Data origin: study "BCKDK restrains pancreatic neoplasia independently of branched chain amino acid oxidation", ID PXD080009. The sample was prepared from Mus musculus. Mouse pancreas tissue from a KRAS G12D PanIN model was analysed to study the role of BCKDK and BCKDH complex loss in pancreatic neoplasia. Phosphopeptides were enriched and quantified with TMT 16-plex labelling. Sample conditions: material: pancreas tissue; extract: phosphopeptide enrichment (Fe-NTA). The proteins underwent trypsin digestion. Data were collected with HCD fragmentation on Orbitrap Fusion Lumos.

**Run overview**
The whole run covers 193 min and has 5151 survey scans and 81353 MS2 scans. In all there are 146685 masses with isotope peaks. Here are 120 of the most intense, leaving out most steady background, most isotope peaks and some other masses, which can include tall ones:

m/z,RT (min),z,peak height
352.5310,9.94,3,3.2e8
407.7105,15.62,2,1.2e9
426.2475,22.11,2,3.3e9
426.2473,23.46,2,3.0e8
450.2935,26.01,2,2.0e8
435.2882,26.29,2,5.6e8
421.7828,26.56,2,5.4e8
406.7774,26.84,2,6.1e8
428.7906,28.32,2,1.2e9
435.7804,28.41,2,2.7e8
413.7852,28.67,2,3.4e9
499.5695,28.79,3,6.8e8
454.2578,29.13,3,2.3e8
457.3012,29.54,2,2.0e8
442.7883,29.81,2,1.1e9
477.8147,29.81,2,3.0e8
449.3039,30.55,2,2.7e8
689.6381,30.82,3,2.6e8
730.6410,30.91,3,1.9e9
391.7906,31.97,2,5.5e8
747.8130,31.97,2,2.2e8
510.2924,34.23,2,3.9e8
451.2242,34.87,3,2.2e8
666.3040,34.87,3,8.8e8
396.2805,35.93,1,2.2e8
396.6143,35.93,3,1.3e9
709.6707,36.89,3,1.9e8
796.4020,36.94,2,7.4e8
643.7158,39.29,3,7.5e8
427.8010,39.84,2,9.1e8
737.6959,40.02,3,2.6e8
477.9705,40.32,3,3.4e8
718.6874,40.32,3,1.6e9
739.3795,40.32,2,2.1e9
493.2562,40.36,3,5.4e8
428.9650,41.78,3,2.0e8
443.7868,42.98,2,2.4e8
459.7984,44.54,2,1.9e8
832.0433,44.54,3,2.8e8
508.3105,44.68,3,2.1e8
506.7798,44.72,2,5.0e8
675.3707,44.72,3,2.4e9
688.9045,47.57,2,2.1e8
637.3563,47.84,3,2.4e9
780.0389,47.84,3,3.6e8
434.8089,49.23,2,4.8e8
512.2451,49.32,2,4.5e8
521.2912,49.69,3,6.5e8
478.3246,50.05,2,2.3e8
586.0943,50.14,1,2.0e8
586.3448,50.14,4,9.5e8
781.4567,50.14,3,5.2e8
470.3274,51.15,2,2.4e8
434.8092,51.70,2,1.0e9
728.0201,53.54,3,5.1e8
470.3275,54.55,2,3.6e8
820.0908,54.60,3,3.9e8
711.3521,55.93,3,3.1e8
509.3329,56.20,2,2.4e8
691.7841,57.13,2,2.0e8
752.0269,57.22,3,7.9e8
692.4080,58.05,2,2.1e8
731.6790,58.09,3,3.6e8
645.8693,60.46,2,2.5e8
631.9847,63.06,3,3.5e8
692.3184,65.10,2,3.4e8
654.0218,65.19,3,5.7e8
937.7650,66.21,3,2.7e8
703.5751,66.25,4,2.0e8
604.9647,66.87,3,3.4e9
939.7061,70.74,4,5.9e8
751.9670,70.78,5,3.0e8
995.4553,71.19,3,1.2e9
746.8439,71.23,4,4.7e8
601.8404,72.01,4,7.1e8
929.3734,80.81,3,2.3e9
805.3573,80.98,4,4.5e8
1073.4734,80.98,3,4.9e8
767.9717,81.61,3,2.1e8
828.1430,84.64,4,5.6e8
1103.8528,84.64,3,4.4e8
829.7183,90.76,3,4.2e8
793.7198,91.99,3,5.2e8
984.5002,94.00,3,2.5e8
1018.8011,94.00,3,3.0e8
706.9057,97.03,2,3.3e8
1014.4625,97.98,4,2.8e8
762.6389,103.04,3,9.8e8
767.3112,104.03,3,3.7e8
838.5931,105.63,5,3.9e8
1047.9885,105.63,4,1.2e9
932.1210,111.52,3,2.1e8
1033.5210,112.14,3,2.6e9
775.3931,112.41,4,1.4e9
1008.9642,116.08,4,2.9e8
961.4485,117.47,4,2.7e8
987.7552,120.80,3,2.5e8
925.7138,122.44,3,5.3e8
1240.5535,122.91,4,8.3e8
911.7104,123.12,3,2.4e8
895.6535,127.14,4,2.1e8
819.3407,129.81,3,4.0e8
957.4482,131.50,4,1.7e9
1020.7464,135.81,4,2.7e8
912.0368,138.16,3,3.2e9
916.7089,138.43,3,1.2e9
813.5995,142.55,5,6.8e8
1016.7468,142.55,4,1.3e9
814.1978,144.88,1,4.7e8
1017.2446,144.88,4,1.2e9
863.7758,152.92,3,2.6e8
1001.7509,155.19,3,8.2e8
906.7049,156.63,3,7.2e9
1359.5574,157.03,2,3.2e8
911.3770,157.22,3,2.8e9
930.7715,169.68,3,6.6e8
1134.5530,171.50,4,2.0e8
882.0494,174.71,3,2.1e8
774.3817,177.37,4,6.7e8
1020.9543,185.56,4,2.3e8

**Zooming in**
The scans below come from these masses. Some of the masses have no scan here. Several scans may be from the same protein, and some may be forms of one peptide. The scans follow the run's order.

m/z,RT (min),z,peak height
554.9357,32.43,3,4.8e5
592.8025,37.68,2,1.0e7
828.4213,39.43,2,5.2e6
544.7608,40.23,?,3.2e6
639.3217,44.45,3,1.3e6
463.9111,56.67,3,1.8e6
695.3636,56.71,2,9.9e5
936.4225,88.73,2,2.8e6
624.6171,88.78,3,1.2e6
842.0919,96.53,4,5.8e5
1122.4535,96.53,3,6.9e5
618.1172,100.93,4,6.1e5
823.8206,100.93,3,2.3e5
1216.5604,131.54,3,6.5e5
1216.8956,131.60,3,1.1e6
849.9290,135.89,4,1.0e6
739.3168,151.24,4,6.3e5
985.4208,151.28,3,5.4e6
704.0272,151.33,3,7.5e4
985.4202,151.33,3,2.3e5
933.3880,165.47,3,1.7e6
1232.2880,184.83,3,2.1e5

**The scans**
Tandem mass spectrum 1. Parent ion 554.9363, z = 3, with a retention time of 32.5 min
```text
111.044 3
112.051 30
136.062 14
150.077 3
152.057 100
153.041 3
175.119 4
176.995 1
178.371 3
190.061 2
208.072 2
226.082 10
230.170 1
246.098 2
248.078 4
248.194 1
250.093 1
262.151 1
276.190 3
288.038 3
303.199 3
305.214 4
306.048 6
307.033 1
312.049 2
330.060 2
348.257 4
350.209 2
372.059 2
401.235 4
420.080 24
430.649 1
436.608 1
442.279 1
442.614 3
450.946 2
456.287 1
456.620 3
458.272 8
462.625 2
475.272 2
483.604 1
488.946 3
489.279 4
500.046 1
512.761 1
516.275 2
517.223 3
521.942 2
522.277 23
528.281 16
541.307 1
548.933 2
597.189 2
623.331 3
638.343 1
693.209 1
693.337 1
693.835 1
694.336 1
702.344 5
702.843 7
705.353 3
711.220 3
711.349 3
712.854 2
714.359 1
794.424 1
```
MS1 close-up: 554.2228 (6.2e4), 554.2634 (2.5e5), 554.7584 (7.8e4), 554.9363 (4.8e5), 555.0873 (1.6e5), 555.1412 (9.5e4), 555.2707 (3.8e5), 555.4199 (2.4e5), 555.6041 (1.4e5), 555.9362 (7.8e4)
Interpreted peaks: 175.119 is y1, 262.151 is y2, 458.272 is y4, 623.331 is b4, 512.761 is b8^2, 541.307 is y5-98, 522.277 is precursor-98^3, 548.933 is precursor-18^3, 305.214 is tag ion
Call: (tmtpro)-SSSGMGGRT(ph)PVSR (prob. 0.90)
Source protein: RNA binding motif protein, X-linked-like-1 (Rbmxl1, Q91VM5)

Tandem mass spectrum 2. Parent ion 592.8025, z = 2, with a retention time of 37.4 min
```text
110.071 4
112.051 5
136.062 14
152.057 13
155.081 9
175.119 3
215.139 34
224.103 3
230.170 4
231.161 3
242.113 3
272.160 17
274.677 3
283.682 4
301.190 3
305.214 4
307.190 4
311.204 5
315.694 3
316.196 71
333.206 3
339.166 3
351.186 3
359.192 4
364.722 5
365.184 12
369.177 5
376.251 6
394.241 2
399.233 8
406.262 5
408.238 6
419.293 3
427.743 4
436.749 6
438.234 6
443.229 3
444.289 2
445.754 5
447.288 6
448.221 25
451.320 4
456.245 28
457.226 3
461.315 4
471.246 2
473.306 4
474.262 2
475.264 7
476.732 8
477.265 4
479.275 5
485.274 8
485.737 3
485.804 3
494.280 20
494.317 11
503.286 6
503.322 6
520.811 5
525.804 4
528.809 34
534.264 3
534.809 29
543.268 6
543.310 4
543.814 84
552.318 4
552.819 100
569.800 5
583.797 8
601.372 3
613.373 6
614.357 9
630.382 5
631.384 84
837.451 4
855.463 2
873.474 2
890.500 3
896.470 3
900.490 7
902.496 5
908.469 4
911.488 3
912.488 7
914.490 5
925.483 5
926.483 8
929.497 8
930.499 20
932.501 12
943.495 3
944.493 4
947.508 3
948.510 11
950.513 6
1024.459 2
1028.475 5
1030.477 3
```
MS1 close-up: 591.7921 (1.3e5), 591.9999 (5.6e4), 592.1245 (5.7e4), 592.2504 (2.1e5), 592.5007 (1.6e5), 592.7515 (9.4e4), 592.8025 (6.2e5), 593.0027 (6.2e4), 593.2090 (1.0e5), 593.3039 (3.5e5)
Interpreted peaks: 215.139 is y2, 272.160 is y3, 359.192 is y4, 456.245 is y5, 461.315 is b1, 457.226 is b5^2, 485.737 is b6^2, 534.264 is b7^2, 438.234 is y5-18, 631.384 is b3-98, 364.722 is b4-98^2, 408.238 is b5-98^2, 448.221 is b5-18^2, 436.749 is b6-98^2, 476.732 is b6-18^2, 485.274 is b7-98^2, 543.814 is precursor-98^2, 583.797 is precursor-18^2, 224.103 is internal PSG-18, 242.113 is internal PSG, 339.166 is internal PSGP, 305.214 is tag ion
Call: (tmtpro)-RST(ph)PSGPV (prob. 0.95)
Source protein: RNA binding motif protein, X-linked-like-1 (Rbmxl1, Q91VM5)

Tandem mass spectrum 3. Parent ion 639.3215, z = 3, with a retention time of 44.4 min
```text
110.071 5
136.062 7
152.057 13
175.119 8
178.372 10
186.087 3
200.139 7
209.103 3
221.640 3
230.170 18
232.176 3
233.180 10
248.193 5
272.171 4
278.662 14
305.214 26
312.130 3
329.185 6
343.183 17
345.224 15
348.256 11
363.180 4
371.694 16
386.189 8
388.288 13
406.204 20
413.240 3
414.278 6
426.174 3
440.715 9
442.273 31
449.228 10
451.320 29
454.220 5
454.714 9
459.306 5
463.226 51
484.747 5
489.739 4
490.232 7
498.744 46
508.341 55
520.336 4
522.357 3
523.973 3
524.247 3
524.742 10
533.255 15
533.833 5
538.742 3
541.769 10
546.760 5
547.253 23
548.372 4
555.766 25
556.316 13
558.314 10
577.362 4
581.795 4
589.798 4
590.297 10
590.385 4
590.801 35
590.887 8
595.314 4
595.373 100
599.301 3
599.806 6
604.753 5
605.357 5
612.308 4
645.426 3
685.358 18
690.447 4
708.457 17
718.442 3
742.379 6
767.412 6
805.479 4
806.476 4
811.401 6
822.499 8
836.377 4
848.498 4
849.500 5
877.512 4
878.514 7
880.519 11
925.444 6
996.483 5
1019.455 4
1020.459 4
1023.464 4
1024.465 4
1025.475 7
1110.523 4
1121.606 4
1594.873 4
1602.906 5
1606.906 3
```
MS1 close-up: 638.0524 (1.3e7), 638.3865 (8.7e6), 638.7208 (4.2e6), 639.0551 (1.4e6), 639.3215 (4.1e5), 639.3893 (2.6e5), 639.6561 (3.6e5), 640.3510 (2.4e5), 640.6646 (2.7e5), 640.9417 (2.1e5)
Interpreted peaks: 451.320 is y1, 508.341 is y2, 595.373 is y3, 708.457 is y4, 822.499 is y5, 454.220 is y10^3, 442.273 is b1, 221.640 is b1^2, 556.316 is b2, 278.662 is b2^2, 685.358 is b3, 343.183 is b3^2, 742.379 is b4, 371.694 is b4^2, 604.753 is b8^2, 577.362 is y3-18, 690.447 is y4-18, 805.479 is y5-17, 363.180 is b4-17^2, 811.401 is b5-98, 406.204 is b5-98^2, 925.444 is b6-98, 463.226 is b6-98^2, 996.483 is b7-98, 498.744 is b7-98^2, 1110.523 is b8-98, 555.766 is b8-98^2, 612.308 is b9-98^2, 414.278 is a1, 186.087 is internal NA, 110.071 is imm(H), 305.214 is tag ion, 806.476 is y5-17 iso1
Call: (tmtpro)-HNEGS(ph)NANISGK(tmtpro) (prob. 0.99)
Source protein: Protein FAM83F (Fam83f, Q3UKU4)

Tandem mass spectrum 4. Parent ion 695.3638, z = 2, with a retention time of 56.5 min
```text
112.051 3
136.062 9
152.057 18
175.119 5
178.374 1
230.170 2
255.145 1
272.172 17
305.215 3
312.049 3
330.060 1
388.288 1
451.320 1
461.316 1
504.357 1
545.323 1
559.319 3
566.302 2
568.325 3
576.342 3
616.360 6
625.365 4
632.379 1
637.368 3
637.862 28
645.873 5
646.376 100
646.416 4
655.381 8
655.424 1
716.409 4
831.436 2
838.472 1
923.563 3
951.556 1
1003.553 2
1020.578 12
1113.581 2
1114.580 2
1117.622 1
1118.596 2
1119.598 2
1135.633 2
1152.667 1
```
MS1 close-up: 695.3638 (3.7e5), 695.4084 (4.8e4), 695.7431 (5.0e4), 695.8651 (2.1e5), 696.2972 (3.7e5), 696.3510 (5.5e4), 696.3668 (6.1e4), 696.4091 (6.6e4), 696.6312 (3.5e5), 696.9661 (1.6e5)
Interpreted peaks: 175.119 is y1, 272.172 is y2, 461.316 is b1, 576.342 is b2, 838.472 is b4, 951.556 is b5, 255.145 is y2-17, 716.409 is y6-98, 831.436 is y7-98, 559.319 is b2-17, 1020.578 is b6-98, 1117.622 is b7-98, 923.563 is a5, 646.376 is precursor-98^2, 305.215 is tag ion
Call: (tmtpro)-RDVYLS(ph)PR (prob. 0.99)
Source protein: RNA binding motif protein, X-linked-like-1 (Rbmxl1, Q91VM5) (or a close relative)

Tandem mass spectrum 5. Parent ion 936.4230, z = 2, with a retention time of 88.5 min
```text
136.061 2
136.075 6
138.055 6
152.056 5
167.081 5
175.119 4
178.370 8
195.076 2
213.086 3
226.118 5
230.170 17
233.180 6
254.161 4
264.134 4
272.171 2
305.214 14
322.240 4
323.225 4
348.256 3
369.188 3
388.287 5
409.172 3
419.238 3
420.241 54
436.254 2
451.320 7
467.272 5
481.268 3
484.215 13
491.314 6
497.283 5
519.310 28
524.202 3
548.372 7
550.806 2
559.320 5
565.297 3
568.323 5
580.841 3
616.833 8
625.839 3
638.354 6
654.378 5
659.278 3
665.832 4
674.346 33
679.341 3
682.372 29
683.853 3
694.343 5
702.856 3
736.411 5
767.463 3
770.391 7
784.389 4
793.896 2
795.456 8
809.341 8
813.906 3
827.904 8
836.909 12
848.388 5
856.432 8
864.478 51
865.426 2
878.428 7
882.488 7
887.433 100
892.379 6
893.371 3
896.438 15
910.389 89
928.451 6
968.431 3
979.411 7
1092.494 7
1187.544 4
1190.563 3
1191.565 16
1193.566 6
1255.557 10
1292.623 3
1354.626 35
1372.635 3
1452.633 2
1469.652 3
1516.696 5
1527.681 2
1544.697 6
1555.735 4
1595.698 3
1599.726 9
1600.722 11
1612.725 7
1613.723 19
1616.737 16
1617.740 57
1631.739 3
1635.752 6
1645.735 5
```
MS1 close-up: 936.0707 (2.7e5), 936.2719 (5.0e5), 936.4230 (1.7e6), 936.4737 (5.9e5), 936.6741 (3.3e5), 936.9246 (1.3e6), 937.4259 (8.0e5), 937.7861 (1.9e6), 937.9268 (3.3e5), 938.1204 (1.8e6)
Interpreted peaks: 910.389 is y8, 420.241 is b1, 519.310 is b2, 682.372 is b3, 795.456 is b4, 409.172 is y4-18, 524.202 is y5-18, 892.379 is y8-18, 893.371 is y8-17, 979.411 is y9-98, 1092.494 is y10-98, 1255.557 is y11-98, 1354.626 is y12-98, 864.478 is b5-98, 559.320 is b7-98^2, 616.833 is b8-98^2, 674.346 is b9-98^2, 702.856 is b10-98^2, 784.389 is b11-98^2, 827.904 is b12-98^2, 491.314 is a2, 654.378 is a3, 767.463 is a4, 887.433 is precursor-98^2, 254.161 is internal PR, 369.188 is internal PRD, 484.215 is internal PRDD, 136.075 is imm(Y), 305.214 is tag ion
Call: (tmtpro)-DVYLS(ph)PRDDGYST (prob. 0.99)
Source protein: RNA binding motif protein, X-linked-like-1 (Rbmxl1, Q91VM5) (or a close relative)

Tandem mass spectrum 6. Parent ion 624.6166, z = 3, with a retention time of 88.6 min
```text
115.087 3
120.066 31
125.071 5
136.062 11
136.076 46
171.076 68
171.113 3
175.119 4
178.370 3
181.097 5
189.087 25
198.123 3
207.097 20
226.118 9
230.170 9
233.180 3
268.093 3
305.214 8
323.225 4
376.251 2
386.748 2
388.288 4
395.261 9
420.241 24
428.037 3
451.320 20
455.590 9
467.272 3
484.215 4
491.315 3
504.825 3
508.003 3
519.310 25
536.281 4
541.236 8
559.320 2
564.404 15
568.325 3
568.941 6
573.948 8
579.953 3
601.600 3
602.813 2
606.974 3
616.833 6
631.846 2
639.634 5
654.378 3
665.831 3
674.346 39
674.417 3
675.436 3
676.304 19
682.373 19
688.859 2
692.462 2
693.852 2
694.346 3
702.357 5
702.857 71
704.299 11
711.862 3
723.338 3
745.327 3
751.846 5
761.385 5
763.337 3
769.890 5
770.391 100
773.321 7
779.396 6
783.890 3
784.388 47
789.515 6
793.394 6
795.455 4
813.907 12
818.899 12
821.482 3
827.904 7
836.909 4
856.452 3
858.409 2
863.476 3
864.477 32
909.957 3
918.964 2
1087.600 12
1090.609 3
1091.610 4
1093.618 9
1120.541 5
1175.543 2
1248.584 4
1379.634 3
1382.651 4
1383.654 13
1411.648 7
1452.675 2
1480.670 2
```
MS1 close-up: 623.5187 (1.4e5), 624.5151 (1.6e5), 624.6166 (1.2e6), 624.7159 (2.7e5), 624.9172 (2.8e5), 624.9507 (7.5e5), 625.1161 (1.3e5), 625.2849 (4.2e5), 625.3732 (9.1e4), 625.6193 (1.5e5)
Same neutral mass as scan 5, in a different charge state and at about the same time. Recurring here: that scan's b1, b2, b3 and b4.
Interpreted peaks: 120.066 is y1, 207.097 is y2, 420.241 is b1, 519.310 is b2, 682.373 is b3, 795.455 is b4, 723.338 is b9^2, 751.846 is b10^2, 189.087 is y2-18, 864.477 is b5-98, 559.320 is b7-98^2, 616.833 is b8-98^2, 674.346 is b9-98^2, 702.857 is b10-98^2, 784.388 is b11-98^2, 827.904 is b12-98^2, 491.315 is a2, 654.378 is a3, 484.215 is internal PRDD, 541.236 is internal PRDDG, 704.299 is internal PRDDGY, 136.076 is imm(Y), 305.214 is tag ion
Call: (tmtpro)-DVYLS(ph)PRDDGYST (prob. 0.99)
Source protein: RNA binding motif protein, X-linked-like-1 (Rbmxl1, Q91VM5) (or a close relative)

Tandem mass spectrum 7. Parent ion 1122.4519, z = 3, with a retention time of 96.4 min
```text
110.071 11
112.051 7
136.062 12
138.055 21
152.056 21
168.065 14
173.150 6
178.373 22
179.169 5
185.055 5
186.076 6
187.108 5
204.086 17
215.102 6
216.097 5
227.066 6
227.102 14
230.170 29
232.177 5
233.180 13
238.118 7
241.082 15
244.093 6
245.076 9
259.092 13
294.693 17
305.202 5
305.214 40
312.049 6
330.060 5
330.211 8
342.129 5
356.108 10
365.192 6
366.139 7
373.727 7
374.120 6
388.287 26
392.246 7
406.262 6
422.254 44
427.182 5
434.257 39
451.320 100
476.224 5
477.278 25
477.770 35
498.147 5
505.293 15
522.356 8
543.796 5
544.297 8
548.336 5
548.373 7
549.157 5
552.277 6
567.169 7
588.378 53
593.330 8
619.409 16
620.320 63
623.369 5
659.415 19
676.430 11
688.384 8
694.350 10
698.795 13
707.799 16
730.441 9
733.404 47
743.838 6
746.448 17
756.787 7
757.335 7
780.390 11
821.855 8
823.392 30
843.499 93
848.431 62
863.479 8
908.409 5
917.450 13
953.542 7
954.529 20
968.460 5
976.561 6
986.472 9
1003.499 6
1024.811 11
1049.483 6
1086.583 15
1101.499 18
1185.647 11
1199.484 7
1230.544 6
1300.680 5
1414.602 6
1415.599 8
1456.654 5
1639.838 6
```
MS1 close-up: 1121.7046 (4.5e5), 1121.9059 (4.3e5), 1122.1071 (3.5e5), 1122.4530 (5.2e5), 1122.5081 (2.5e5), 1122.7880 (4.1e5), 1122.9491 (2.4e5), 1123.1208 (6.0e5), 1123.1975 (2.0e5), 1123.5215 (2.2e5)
Interpreted peaks: 451.320 is y1, 588.378 is y2, 294.693 is y2^2, 659.415 is y3, 330.211 is y3^2, 746.448 is y4, 373.727 is y4^2, 843.499 is y5, 422.254 is y5^2, 1086.583 is y7, 543.796 is y7^2, 1185.647 is y8, 593.330 is y8^2, 1300.680 is y9, 434.257 is b1, 505.293 is b2, 620.320 is b3, 733.404 is b4, 848.431 is b5, 953.542 is y6-18, 954.529 is y6-17, 477.278 is y6-18^2, 477.770 is y6-17^2, 917.450 is b6-98, 1199.484 is b8-98, 406.262 is a1, 187.108 is internal DV-28, 215.102 is internal DV, 216.097 is internal DQ-28, 227.066 is internal DE-18, 241.082 is internal EE-18, 244.093 is internal DQ, 245.076 is internal DE, 259.092 is internal EE, 356.108 is internal EED-18, 374.120 is internal EED, 110.071 is imm(H), 305.214 is tag ion
Call: (tmtpro)-EADIDS(ph)S(ph)DES(ph)DVEEDVDQPSAHK(tmtpro) (prob. 0.90)
Source protein: Cleavage and polyadenylation specificity factor subunit 2 (Cpsf2, O35218)

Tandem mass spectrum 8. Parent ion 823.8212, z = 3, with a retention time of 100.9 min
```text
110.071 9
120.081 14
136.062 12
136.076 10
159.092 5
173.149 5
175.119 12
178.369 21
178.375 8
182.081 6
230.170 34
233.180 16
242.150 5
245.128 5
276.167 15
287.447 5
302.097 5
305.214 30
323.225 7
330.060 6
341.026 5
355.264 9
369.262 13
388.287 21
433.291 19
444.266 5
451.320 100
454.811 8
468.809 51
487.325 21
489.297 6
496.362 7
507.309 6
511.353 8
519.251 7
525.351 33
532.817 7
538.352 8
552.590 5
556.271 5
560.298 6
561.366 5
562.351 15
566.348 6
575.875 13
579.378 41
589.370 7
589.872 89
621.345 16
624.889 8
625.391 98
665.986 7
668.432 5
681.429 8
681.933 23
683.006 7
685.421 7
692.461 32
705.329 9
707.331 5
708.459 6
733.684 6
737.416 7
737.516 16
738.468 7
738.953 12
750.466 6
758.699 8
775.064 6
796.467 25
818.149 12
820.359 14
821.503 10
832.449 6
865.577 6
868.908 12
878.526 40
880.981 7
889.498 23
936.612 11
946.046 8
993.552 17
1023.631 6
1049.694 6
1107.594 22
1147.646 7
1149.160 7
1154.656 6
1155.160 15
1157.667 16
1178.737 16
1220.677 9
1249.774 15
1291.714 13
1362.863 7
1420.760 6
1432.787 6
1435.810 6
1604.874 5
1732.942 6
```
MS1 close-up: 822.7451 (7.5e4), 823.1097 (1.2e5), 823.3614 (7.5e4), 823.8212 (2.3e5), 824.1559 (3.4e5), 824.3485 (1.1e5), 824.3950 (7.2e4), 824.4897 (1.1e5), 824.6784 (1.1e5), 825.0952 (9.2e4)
Interpreted peaks: 451.320 is y1, 579.378 is y2, 692.461 is y3, 821.503 is y4, 878.526 is y5, 993.552 is y6, 1107.594 is y7, 1220.677 is y8, 1291.714 is y9, 1420.760 is y10, 1604.874 is y12, 1732.942 is y14, 737.516 is b1, 369.262 is b1^2, 865.577 is b3, 433.291 is b3^2, 936.612 is b4, 468.809 is b4^2, 1049.694 is b5, 525.351 is b5^2, 1178.737 is b6, 589.872 is b6^2, 1249.774 is b7, 625.391 is b7^2, 1362.863 is b8, 681.933 is b8^2, 738.953 is b9^2, 796.467 is b10^2, 889.498 is b12^2, 946.046 is b13^2, 561.366 is y2-18, 562.351 is y2-17, 880.981 is b12-17^2, 818.149 is precursor-17^3, 242.150 is internal LQ, 302.097 is internal DGE, 305.214 is tag ion
Call: (tmtpro)-K(tmtpro)GAAIEALNDGELQK(tmtpro) (prob. 0.99)
Source protein: Hsc70-interacting protein (St13, Q99L47)

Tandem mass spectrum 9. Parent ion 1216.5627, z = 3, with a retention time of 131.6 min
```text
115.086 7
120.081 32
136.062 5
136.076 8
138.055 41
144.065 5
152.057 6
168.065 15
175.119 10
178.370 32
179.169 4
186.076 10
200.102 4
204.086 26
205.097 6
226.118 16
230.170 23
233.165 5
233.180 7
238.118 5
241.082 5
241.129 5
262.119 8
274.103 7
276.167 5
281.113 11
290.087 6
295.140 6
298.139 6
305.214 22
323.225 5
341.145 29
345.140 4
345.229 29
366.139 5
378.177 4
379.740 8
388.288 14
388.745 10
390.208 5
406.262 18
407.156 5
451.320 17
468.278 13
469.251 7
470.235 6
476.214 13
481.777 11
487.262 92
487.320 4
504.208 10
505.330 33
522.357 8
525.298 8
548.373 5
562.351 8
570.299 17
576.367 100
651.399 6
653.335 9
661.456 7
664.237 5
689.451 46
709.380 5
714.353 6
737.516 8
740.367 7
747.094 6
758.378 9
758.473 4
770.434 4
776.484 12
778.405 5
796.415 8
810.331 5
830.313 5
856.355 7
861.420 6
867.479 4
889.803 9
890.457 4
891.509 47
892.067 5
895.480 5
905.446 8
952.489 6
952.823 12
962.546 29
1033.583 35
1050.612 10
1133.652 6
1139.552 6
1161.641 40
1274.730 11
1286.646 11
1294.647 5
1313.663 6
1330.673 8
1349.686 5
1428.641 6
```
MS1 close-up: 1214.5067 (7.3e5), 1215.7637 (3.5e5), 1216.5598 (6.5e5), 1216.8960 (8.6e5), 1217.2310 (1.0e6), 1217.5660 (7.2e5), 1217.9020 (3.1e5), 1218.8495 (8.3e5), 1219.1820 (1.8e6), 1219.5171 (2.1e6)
Interpreted peaks: 175.119 is y1, 276.167 is y2, 390.208 is y4, 487.262 is y5, 856.355 is y8, 1428.641 is y14, 406.262 is b1, 505.330 is b2, 576.367 is b3, 689.451 is b4, 776.484 is b5, 891.509 is b6, 962.546 is b7, 1033.583 is b8, 1161.641 is b9, 1274.730 is b10, 469.251 is y5-18, 470.235 is y5-17, 570.299 is y6-98, 758.378 is y8-98, 905.446 is y9-98, 1330.673 is y14-98, 487.320 is b2-18, 758.473 is b5-18, 548.373 is a3, 661.456 is a4, 1133.652 is a9, 200.102 is internal AQ, 226.118 is internal PQ, 274.103 is internal SDA, 341.145 is internal PQD, 345.140 is internal SDAA, 407.156 is internal QDY, 504.208 is internal PQDY, 664.237 is internal PQDYC(cam), 120.081 is imm(F), 136.076 is imm(Y), 305.214 is tag ion
Call: (tmtpro)-TVAISDAAQLPQDYC(cam)TT(ph)PGGTLFSTT(ph)PGGTR (prob. 0.60) / (tmtpro)-TVAISDAAQLPQDY(ph)C(cam)TTPGGTLFSTT(ph)PGGTR (prob. 0.20) / (tmtpro)-TVAISDAAQLPQDYC(cam)T(ph)TPGGTLFSTT(ph)PGGTR (prob. 0.15)
These differ only in where the modification sits.
Source protein: Eukaryotic translation initiation factor 4E-binding protein 2 (Eif4ebp2, P70445)

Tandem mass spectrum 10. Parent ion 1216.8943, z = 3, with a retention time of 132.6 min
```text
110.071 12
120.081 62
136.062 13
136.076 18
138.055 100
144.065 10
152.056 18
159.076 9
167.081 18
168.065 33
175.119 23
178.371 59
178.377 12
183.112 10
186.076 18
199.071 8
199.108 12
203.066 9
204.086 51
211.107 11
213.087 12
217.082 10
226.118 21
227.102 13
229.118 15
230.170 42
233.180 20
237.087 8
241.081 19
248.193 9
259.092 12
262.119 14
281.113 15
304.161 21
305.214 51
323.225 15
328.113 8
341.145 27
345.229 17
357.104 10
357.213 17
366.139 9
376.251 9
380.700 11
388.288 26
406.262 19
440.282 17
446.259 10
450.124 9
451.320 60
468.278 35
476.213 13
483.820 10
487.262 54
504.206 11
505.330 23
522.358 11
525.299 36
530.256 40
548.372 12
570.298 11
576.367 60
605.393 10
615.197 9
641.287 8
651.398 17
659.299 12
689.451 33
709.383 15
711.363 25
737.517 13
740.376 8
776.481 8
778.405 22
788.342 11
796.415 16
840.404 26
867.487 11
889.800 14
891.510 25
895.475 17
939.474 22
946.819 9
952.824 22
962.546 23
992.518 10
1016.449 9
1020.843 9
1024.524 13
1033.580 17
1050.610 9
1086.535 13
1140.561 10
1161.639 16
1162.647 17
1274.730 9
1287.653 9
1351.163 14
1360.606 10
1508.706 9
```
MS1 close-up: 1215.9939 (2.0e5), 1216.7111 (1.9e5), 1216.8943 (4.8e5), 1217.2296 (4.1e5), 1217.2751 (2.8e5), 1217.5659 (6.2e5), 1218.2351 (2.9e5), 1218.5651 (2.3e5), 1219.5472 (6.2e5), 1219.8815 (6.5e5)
Interpreted peaks: 175.119 is y1, 487.262 is y5, 406.262 is b1, 505.330 is b2, 576.367 is b3, 689.451 is b4, 776.481 is b5, 891.510 is b6, 962.546 is b7, 1033.580 is b8, 1161.639 is b9, 1274.730 is b10, 570.298 is y6-98, 548.372 is a3, 341.145 is internal PQD, 504.206 is internal PQDY, 120.081 is imm(F), 136.076 is imm(Y), 305.214 is tag ion, 1162.647 is b9 iso1
Call: (tmtpro)-TVAISDAAQLPQDYC(cam)TTPGGTLFS(ph)TT(ph)PGGTR via the M+1 peak (prob. 0.45) / (tmtpro)-TVAISDAAQLPQDYC(cam)TTPGGTLFST(ph)T(ph)PGGTR via the M+1 peak (prob. 0.15) / (tmtpro)-TVAISDAAQLPQDYC(cam)TT(ph)PGGTLFSTT(ph)PGGTR via the M+1 peak (prob. 0.05) / (tmtpro)-TVAISDAAQLPQDY(ph)C(cam)TTPGGTLFSTT(ph)PGGTR via the M+1 peak (prob. 0.05)
These differ only in where the modification sits.
Source protein: Eukaryotic translation initiation factor 4E-binding protein 2 (Eif4ebp2, P70445), if the peptide is right

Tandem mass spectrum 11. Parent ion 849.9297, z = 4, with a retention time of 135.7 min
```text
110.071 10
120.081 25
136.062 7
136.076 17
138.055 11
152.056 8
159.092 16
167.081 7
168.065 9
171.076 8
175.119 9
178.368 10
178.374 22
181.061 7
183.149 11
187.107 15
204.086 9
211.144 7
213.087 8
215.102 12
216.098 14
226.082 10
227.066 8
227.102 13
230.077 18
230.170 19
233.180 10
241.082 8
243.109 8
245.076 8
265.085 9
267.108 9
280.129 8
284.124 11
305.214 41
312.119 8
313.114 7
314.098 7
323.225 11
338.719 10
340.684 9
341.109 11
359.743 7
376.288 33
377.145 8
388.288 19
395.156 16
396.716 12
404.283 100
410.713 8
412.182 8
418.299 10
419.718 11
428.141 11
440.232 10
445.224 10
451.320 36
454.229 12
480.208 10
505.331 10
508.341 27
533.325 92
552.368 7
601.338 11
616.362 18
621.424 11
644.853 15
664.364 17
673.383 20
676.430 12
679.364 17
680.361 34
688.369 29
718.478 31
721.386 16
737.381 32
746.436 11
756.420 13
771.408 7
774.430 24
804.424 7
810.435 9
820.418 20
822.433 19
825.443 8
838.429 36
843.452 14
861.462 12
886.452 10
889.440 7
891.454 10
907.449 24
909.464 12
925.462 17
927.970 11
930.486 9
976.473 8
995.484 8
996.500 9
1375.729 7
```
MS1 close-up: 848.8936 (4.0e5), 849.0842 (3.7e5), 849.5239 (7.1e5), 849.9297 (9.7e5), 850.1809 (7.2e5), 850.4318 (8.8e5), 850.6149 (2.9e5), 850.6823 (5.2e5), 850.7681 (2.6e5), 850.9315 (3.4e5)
Interpreted peaks: 451.320 is y1, 508.341 is y2, 621.424 is y3, 718.478 is y4, 359.743 is y4^2, 601.338 is b9^2, 644.853 is b10^2, 1375.729 is b11, 688.369 is b11^2, 679.364 is b11-18^2, 771.408 is b13-98^2, 886.452 is b15-98^2, 825.443 is precursor-98^4, 120.081 is imm(F), 305.214 is tag ion
Call: (tmtpro)-RPAVPSSMASSPS(ph)TETFADVEFPLGK(tmtpro) (prob. 0.55) / (tmtpro)-RPAVPSSMASS(ph)PSTETFADVEFPLGK(tmtpro) (prob. 0.30)
These differ only in where the modification sits.
Source protein: Protein FAM83F (Fam83f, Q3UKU4)

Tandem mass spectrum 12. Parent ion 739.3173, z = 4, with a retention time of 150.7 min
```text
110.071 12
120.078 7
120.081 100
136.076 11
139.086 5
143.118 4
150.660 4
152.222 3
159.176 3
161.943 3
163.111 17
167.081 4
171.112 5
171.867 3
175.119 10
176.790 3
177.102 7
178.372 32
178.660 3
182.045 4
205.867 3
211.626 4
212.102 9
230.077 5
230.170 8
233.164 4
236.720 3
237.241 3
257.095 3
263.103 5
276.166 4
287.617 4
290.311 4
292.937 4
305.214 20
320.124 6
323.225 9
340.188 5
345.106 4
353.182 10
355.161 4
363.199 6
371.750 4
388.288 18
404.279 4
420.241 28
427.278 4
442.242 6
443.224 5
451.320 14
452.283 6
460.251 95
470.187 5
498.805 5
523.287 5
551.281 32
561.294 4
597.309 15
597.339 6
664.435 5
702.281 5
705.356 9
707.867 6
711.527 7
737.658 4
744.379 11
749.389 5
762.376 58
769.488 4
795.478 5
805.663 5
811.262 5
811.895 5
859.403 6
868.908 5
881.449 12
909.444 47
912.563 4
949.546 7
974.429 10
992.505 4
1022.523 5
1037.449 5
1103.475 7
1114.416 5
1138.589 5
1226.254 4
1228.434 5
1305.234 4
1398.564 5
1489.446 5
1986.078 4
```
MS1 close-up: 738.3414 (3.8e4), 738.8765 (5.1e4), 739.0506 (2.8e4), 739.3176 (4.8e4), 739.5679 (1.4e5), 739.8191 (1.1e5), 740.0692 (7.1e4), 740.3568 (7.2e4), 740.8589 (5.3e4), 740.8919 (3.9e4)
Interpreted peaks: 175.119 is y1, 276.166 is y2, 363.199 is y3, 460.251 is y4, 597.309 is y5, 744.379 is y6, 859.403 is y7, 974.429 is y8, 1103.475 is y9, 420.241 is b1, 551.281 is b2, 705.356 is b4, 762.376 is b5, 909.444 is b6, 1022.523 is b7, 442.242 is y4-18, 443.224 is y4-17, 523.287 is a2, 881.449 is a6, 143.118 is internal GL-28, 171.112 is internal GL, 212.102 is internal PGG, 263.103 is internal FD, 320.124 is internal FDG, 110.071 is imm(H), 120.081 is imm(F), 305.214 is tag ion
Call: (tmtpro)-DMPGGFLFDGLS(ph)DDEDDFHPSTR (prob. 0.99)
Source protein: Ubiquitin-like protein 7 (Ubl7, Q91W67)

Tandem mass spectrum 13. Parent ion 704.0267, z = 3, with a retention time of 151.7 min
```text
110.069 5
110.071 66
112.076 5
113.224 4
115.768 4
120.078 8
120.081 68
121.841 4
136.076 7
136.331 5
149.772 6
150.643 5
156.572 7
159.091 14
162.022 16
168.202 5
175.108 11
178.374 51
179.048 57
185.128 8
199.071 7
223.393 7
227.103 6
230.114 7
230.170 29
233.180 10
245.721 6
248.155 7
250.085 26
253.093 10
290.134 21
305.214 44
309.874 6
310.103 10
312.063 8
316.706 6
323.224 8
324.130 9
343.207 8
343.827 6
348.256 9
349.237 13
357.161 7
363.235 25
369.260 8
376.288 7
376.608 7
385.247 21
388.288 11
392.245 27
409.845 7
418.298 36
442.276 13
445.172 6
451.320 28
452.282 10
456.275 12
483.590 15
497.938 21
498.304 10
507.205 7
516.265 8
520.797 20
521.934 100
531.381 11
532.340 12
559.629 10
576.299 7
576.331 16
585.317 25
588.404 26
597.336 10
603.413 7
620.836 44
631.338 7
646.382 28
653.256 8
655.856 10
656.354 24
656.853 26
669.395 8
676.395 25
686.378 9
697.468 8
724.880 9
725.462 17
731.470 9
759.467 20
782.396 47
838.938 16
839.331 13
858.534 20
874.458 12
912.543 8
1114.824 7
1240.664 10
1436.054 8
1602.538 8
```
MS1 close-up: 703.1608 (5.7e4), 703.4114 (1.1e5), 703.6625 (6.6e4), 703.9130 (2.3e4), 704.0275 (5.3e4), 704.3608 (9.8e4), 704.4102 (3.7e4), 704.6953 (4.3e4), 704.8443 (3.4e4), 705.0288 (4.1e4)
Interpreted peaks: 179.048 is y1, 250.085 is y2, 418.298 is b1, 531.381 is b2, 588.404 is b3, 725.462 is b4, 363.235 is b4^2, 456.275 is b5^2, 520.797 is b6^2, 585.317 is b7^2, 1240.664 is b8, 620.836 is b8^2, 656.354 is b9^2, 724.880 is b10^2, 782.396 is b11^2, 838.938 is b12^2, 874.458 is b13^2, 697.468 is a4, 324.130 is internal AHD, 445.172 is internal WEE, 110.071 is imm(H), 159.091 is imm(W), 305.214 is tag ion, 656.853 is b9^2 iso1
Call: (tmtpro)-LLGHWEEAAHDLALAC(cam) (prob. 0.99)
Source protein: Hsc70-interacting protein (St13, Q99L47)

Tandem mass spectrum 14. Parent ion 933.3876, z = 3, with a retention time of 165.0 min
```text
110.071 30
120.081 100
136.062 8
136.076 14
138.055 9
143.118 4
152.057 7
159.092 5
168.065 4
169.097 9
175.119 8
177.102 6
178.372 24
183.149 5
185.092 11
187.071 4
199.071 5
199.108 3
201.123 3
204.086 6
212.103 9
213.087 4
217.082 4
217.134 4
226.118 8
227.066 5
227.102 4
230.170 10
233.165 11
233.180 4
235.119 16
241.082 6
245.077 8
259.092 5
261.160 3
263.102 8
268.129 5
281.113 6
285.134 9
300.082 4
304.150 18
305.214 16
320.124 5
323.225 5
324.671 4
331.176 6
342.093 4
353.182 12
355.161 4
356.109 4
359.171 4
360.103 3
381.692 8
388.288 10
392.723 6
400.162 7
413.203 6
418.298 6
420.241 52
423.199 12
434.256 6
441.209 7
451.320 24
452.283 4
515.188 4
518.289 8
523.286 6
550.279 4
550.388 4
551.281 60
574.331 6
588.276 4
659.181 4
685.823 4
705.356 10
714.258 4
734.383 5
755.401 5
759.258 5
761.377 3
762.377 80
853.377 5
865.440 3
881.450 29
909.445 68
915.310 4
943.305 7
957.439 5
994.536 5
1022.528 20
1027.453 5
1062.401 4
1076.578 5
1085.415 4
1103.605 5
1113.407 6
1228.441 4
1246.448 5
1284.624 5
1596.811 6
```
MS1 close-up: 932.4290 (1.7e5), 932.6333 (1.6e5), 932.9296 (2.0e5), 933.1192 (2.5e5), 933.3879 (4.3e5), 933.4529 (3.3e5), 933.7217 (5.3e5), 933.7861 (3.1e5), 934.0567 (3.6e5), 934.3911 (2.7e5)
Against scan 12, this peptide measures about 156.10 Da lighter. Shared peaks include that scan's b1, b2, b4, b5, b6 and b7. Shifted by that mass: that scan's y4 to 304.150 (y3 here), y5 to 441.209 (y4 here), y6 to 588.276 (y5 here).
Interpreted peaks: 304.150 is y3, 441.209 is y4, 588.276 is y5, 1062.401 is y9, 420.241 is b1, 551.281 is b2, 705.356 is b4, 762.377 is b5, 909.445 is b6, 1022.528 is b7, 1284.624 is b9, 423.199 is y4-18, 212.103 is y4-18^2, 1246.448 is y11-98, 523.286 is a2, 734.383 is a5, 881.450 is a6, 994.536 is a7, 185.092 is internal PS, 217.082 is internal DE-28, 227.066 is internal DE-18, 233.165 is internal FL-28, 235.119 is internal HP, 245.077 is internal DE, 261.160 is internal FL, 263.102 is internal FD, 285.134 is internal FH, 320.124 is internal FDG, 342.093 is internal DDE-18, 359.171 is internal PGGF, 360.103 is internal DDE, 400.162 is internal DFH, 515.188 is internal DDFH, 110.071 is imm(H), 120.081 is imm(F), 305.214 is tag ion
Call: (tmtpro)-DMPGGFLFDGLS(ph)DDEDDFHPST (prob. 0.99)
Source protein: Ubiquitin-like protein 7 (Ubl7, Q91W67)

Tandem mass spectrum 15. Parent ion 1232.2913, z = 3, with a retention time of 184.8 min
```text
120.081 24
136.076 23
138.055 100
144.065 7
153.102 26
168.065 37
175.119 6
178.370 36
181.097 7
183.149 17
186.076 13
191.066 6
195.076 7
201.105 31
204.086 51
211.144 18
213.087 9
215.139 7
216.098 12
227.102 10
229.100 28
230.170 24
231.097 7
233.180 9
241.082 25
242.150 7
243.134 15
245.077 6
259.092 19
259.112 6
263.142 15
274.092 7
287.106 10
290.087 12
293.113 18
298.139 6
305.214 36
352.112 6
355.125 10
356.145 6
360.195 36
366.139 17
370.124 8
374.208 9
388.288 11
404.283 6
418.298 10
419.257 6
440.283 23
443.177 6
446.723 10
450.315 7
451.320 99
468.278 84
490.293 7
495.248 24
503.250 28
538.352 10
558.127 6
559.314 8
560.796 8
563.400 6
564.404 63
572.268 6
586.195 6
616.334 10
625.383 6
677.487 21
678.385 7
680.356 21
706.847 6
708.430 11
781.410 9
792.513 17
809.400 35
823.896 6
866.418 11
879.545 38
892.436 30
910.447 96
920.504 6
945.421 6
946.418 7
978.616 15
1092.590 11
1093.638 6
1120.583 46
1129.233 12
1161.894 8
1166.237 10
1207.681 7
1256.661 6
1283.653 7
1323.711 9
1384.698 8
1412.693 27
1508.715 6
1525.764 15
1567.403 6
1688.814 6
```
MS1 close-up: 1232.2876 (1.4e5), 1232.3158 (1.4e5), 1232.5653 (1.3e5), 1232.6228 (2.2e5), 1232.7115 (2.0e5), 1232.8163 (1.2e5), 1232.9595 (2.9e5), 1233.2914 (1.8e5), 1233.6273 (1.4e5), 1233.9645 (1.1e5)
Interpreted peaks: 451.320 is y1, 564.404 is y2, 677.487 is y3, 792.513 is y4, 879.545 is y5, 978.616 is y6, 1093.638 is y7, 1207.681 is y8, 468.278 is b1, 680.356 is b3, 809.400 is b4, 910.447 is b5, 1120.583 is b7, 1283.653 is b8, 1412.693 is b9, 1525.764 is b10, 1384.698 is y21-17^2, 892.436 is b5-18, 1092.590 is a7, 374.208 is internal PLY, 443.177 is internal PDET, 503.250 is internal PLYE, 616.334 is internal PLYEI, 120.081 is imm(F), 136.076 is imm(Y), 305.214 is tag ion
Call: (tmtpro)-YPDETPLYEIFSQENLEDNDVSDILK(tmtpro) (prob. 0.99)
Source protein: RWD domain-containing protein 1 (Rwdd1, Q9CQK7)

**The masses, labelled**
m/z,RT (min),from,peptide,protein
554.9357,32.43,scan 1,(tmtpro)-SSSGMGGRT(ph)PVSR,Rbmxl1
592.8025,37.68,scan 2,(tmtpro)-RST(ph)PSGPV,Rbmxl1
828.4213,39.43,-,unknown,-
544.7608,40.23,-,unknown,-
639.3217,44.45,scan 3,(tmtpro)-HNEGS(ph)NANISGK(tmtpro),Fam83f
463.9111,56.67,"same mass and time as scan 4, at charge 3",(tmtpro)-RDVYLS(ph)PR,Rbmxl1 (or a close relative)
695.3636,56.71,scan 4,(tmtpro)-RDVYLS(ph)PR,Rbmxl1 (or a close relative)
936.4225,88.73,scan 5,(tmtpro)-DVYLS(ph)PRDDGYST,Rbmxl1 (or a close relative)
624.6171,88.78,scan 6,(tmtpro)-DVYLS(ph)PRDDGYST,Rbmxl1 (or a close relative)
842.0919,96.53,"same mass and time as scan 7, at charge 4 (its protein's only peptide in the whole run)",(tmtpro)-EADIDS(ph)S(ph)DES(ph)DVEEDVDQPSAHK(tmtpro),Cpsf2 (rests on one peptide)
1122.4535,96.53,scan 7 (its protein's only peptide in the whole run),(tmtpro)-EADIDS(ph)S(ph)DES(ph)DVEEDVDQPSAHK(tmtpro),Cpsf2 (rests on one peptide)
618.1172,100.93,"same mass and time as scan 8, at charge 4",(tmtpro)-K(tmtpro)GAAIEALNDGELQK(tmtpro),St13
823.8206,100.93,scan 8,(tmtpro)-K(tmtpro)GAAIEALNDGELQK(tmtpro),St13
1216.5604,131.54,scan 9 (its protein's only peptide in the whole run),(tmtpro)-TVAISDAAQLPQDYC(cam)TT(ph)PGGTLFSTT(ph)PGGTR (site uncertain),Eif4ebp2 (rests on one peptide)
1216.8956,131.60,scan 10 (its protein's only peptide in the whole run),(tmtpro)-TVAISDAAQLPQDYC(cam)TTPGGTLFS(ph)TT(ph)PGGTR via the M+1 peak (only a guess),"Eif4ebp2, if the peptide is right (rests on one peptide)"
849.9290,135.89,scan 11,(tmtpro)-RPAVPSSMASSPS(ph)TETFADVEFPLGK(tmtpro) (site uncertain),Fam83f
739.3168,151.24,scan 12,(tmtpro)-DMPGGFLFDGLS(ph)DDEDDFHPSTR,Ubl7
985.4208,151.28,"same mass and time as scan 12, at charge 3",(tmtpro)-DMPGGFLFDGLS(ph)DDEDDFHPSTR,Ubl7
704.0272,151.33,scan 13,(tmtpro)-LLGHWEEAAHDLALAC(cam),St13
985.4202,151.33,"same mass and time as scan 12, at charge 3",(tmtpro)-DMPGGFLFDGLS(ph)DDEDDFHPSTR,Ubl7
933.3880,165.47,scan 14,(tmtpro)-DMPGGFLFDGLS(ph)DDEDDFHPST,Ubl7
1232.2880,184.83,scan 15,(tmtpro)-YPDETPLYEIFSQENLEDNDVSDILK(tmtpro),Rwdd1

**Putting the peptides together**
- Scans 1, 2, 4, 5 and 6: 4 peptides of RNA binding motif protein, X-linked-like-1 (Rbmxl1, Q91VM5). These scans cover residues 161-168, 170-182 and 200-213 of its 388 residues. 2 of the peptides could also come from a close relative.
- Scans 3 and 11: 2 peptides of Protein FAM83F (Fam83f, Q3UKU4). These scans cover residues 446-471 and 473-484 of its 495 residues.
- Scans 8 and 13: 2 peptides of Hsc70-interacting protein (St13, Q99L47). These scans cover residues 117-131 and 193-208 of its 371 residues.
- Scans 12 and 14: 2 peptides of Ubiquitin-like protein 7 (Ubl7, Q91W67). These scans cover residues 219-241 of its 380 residues.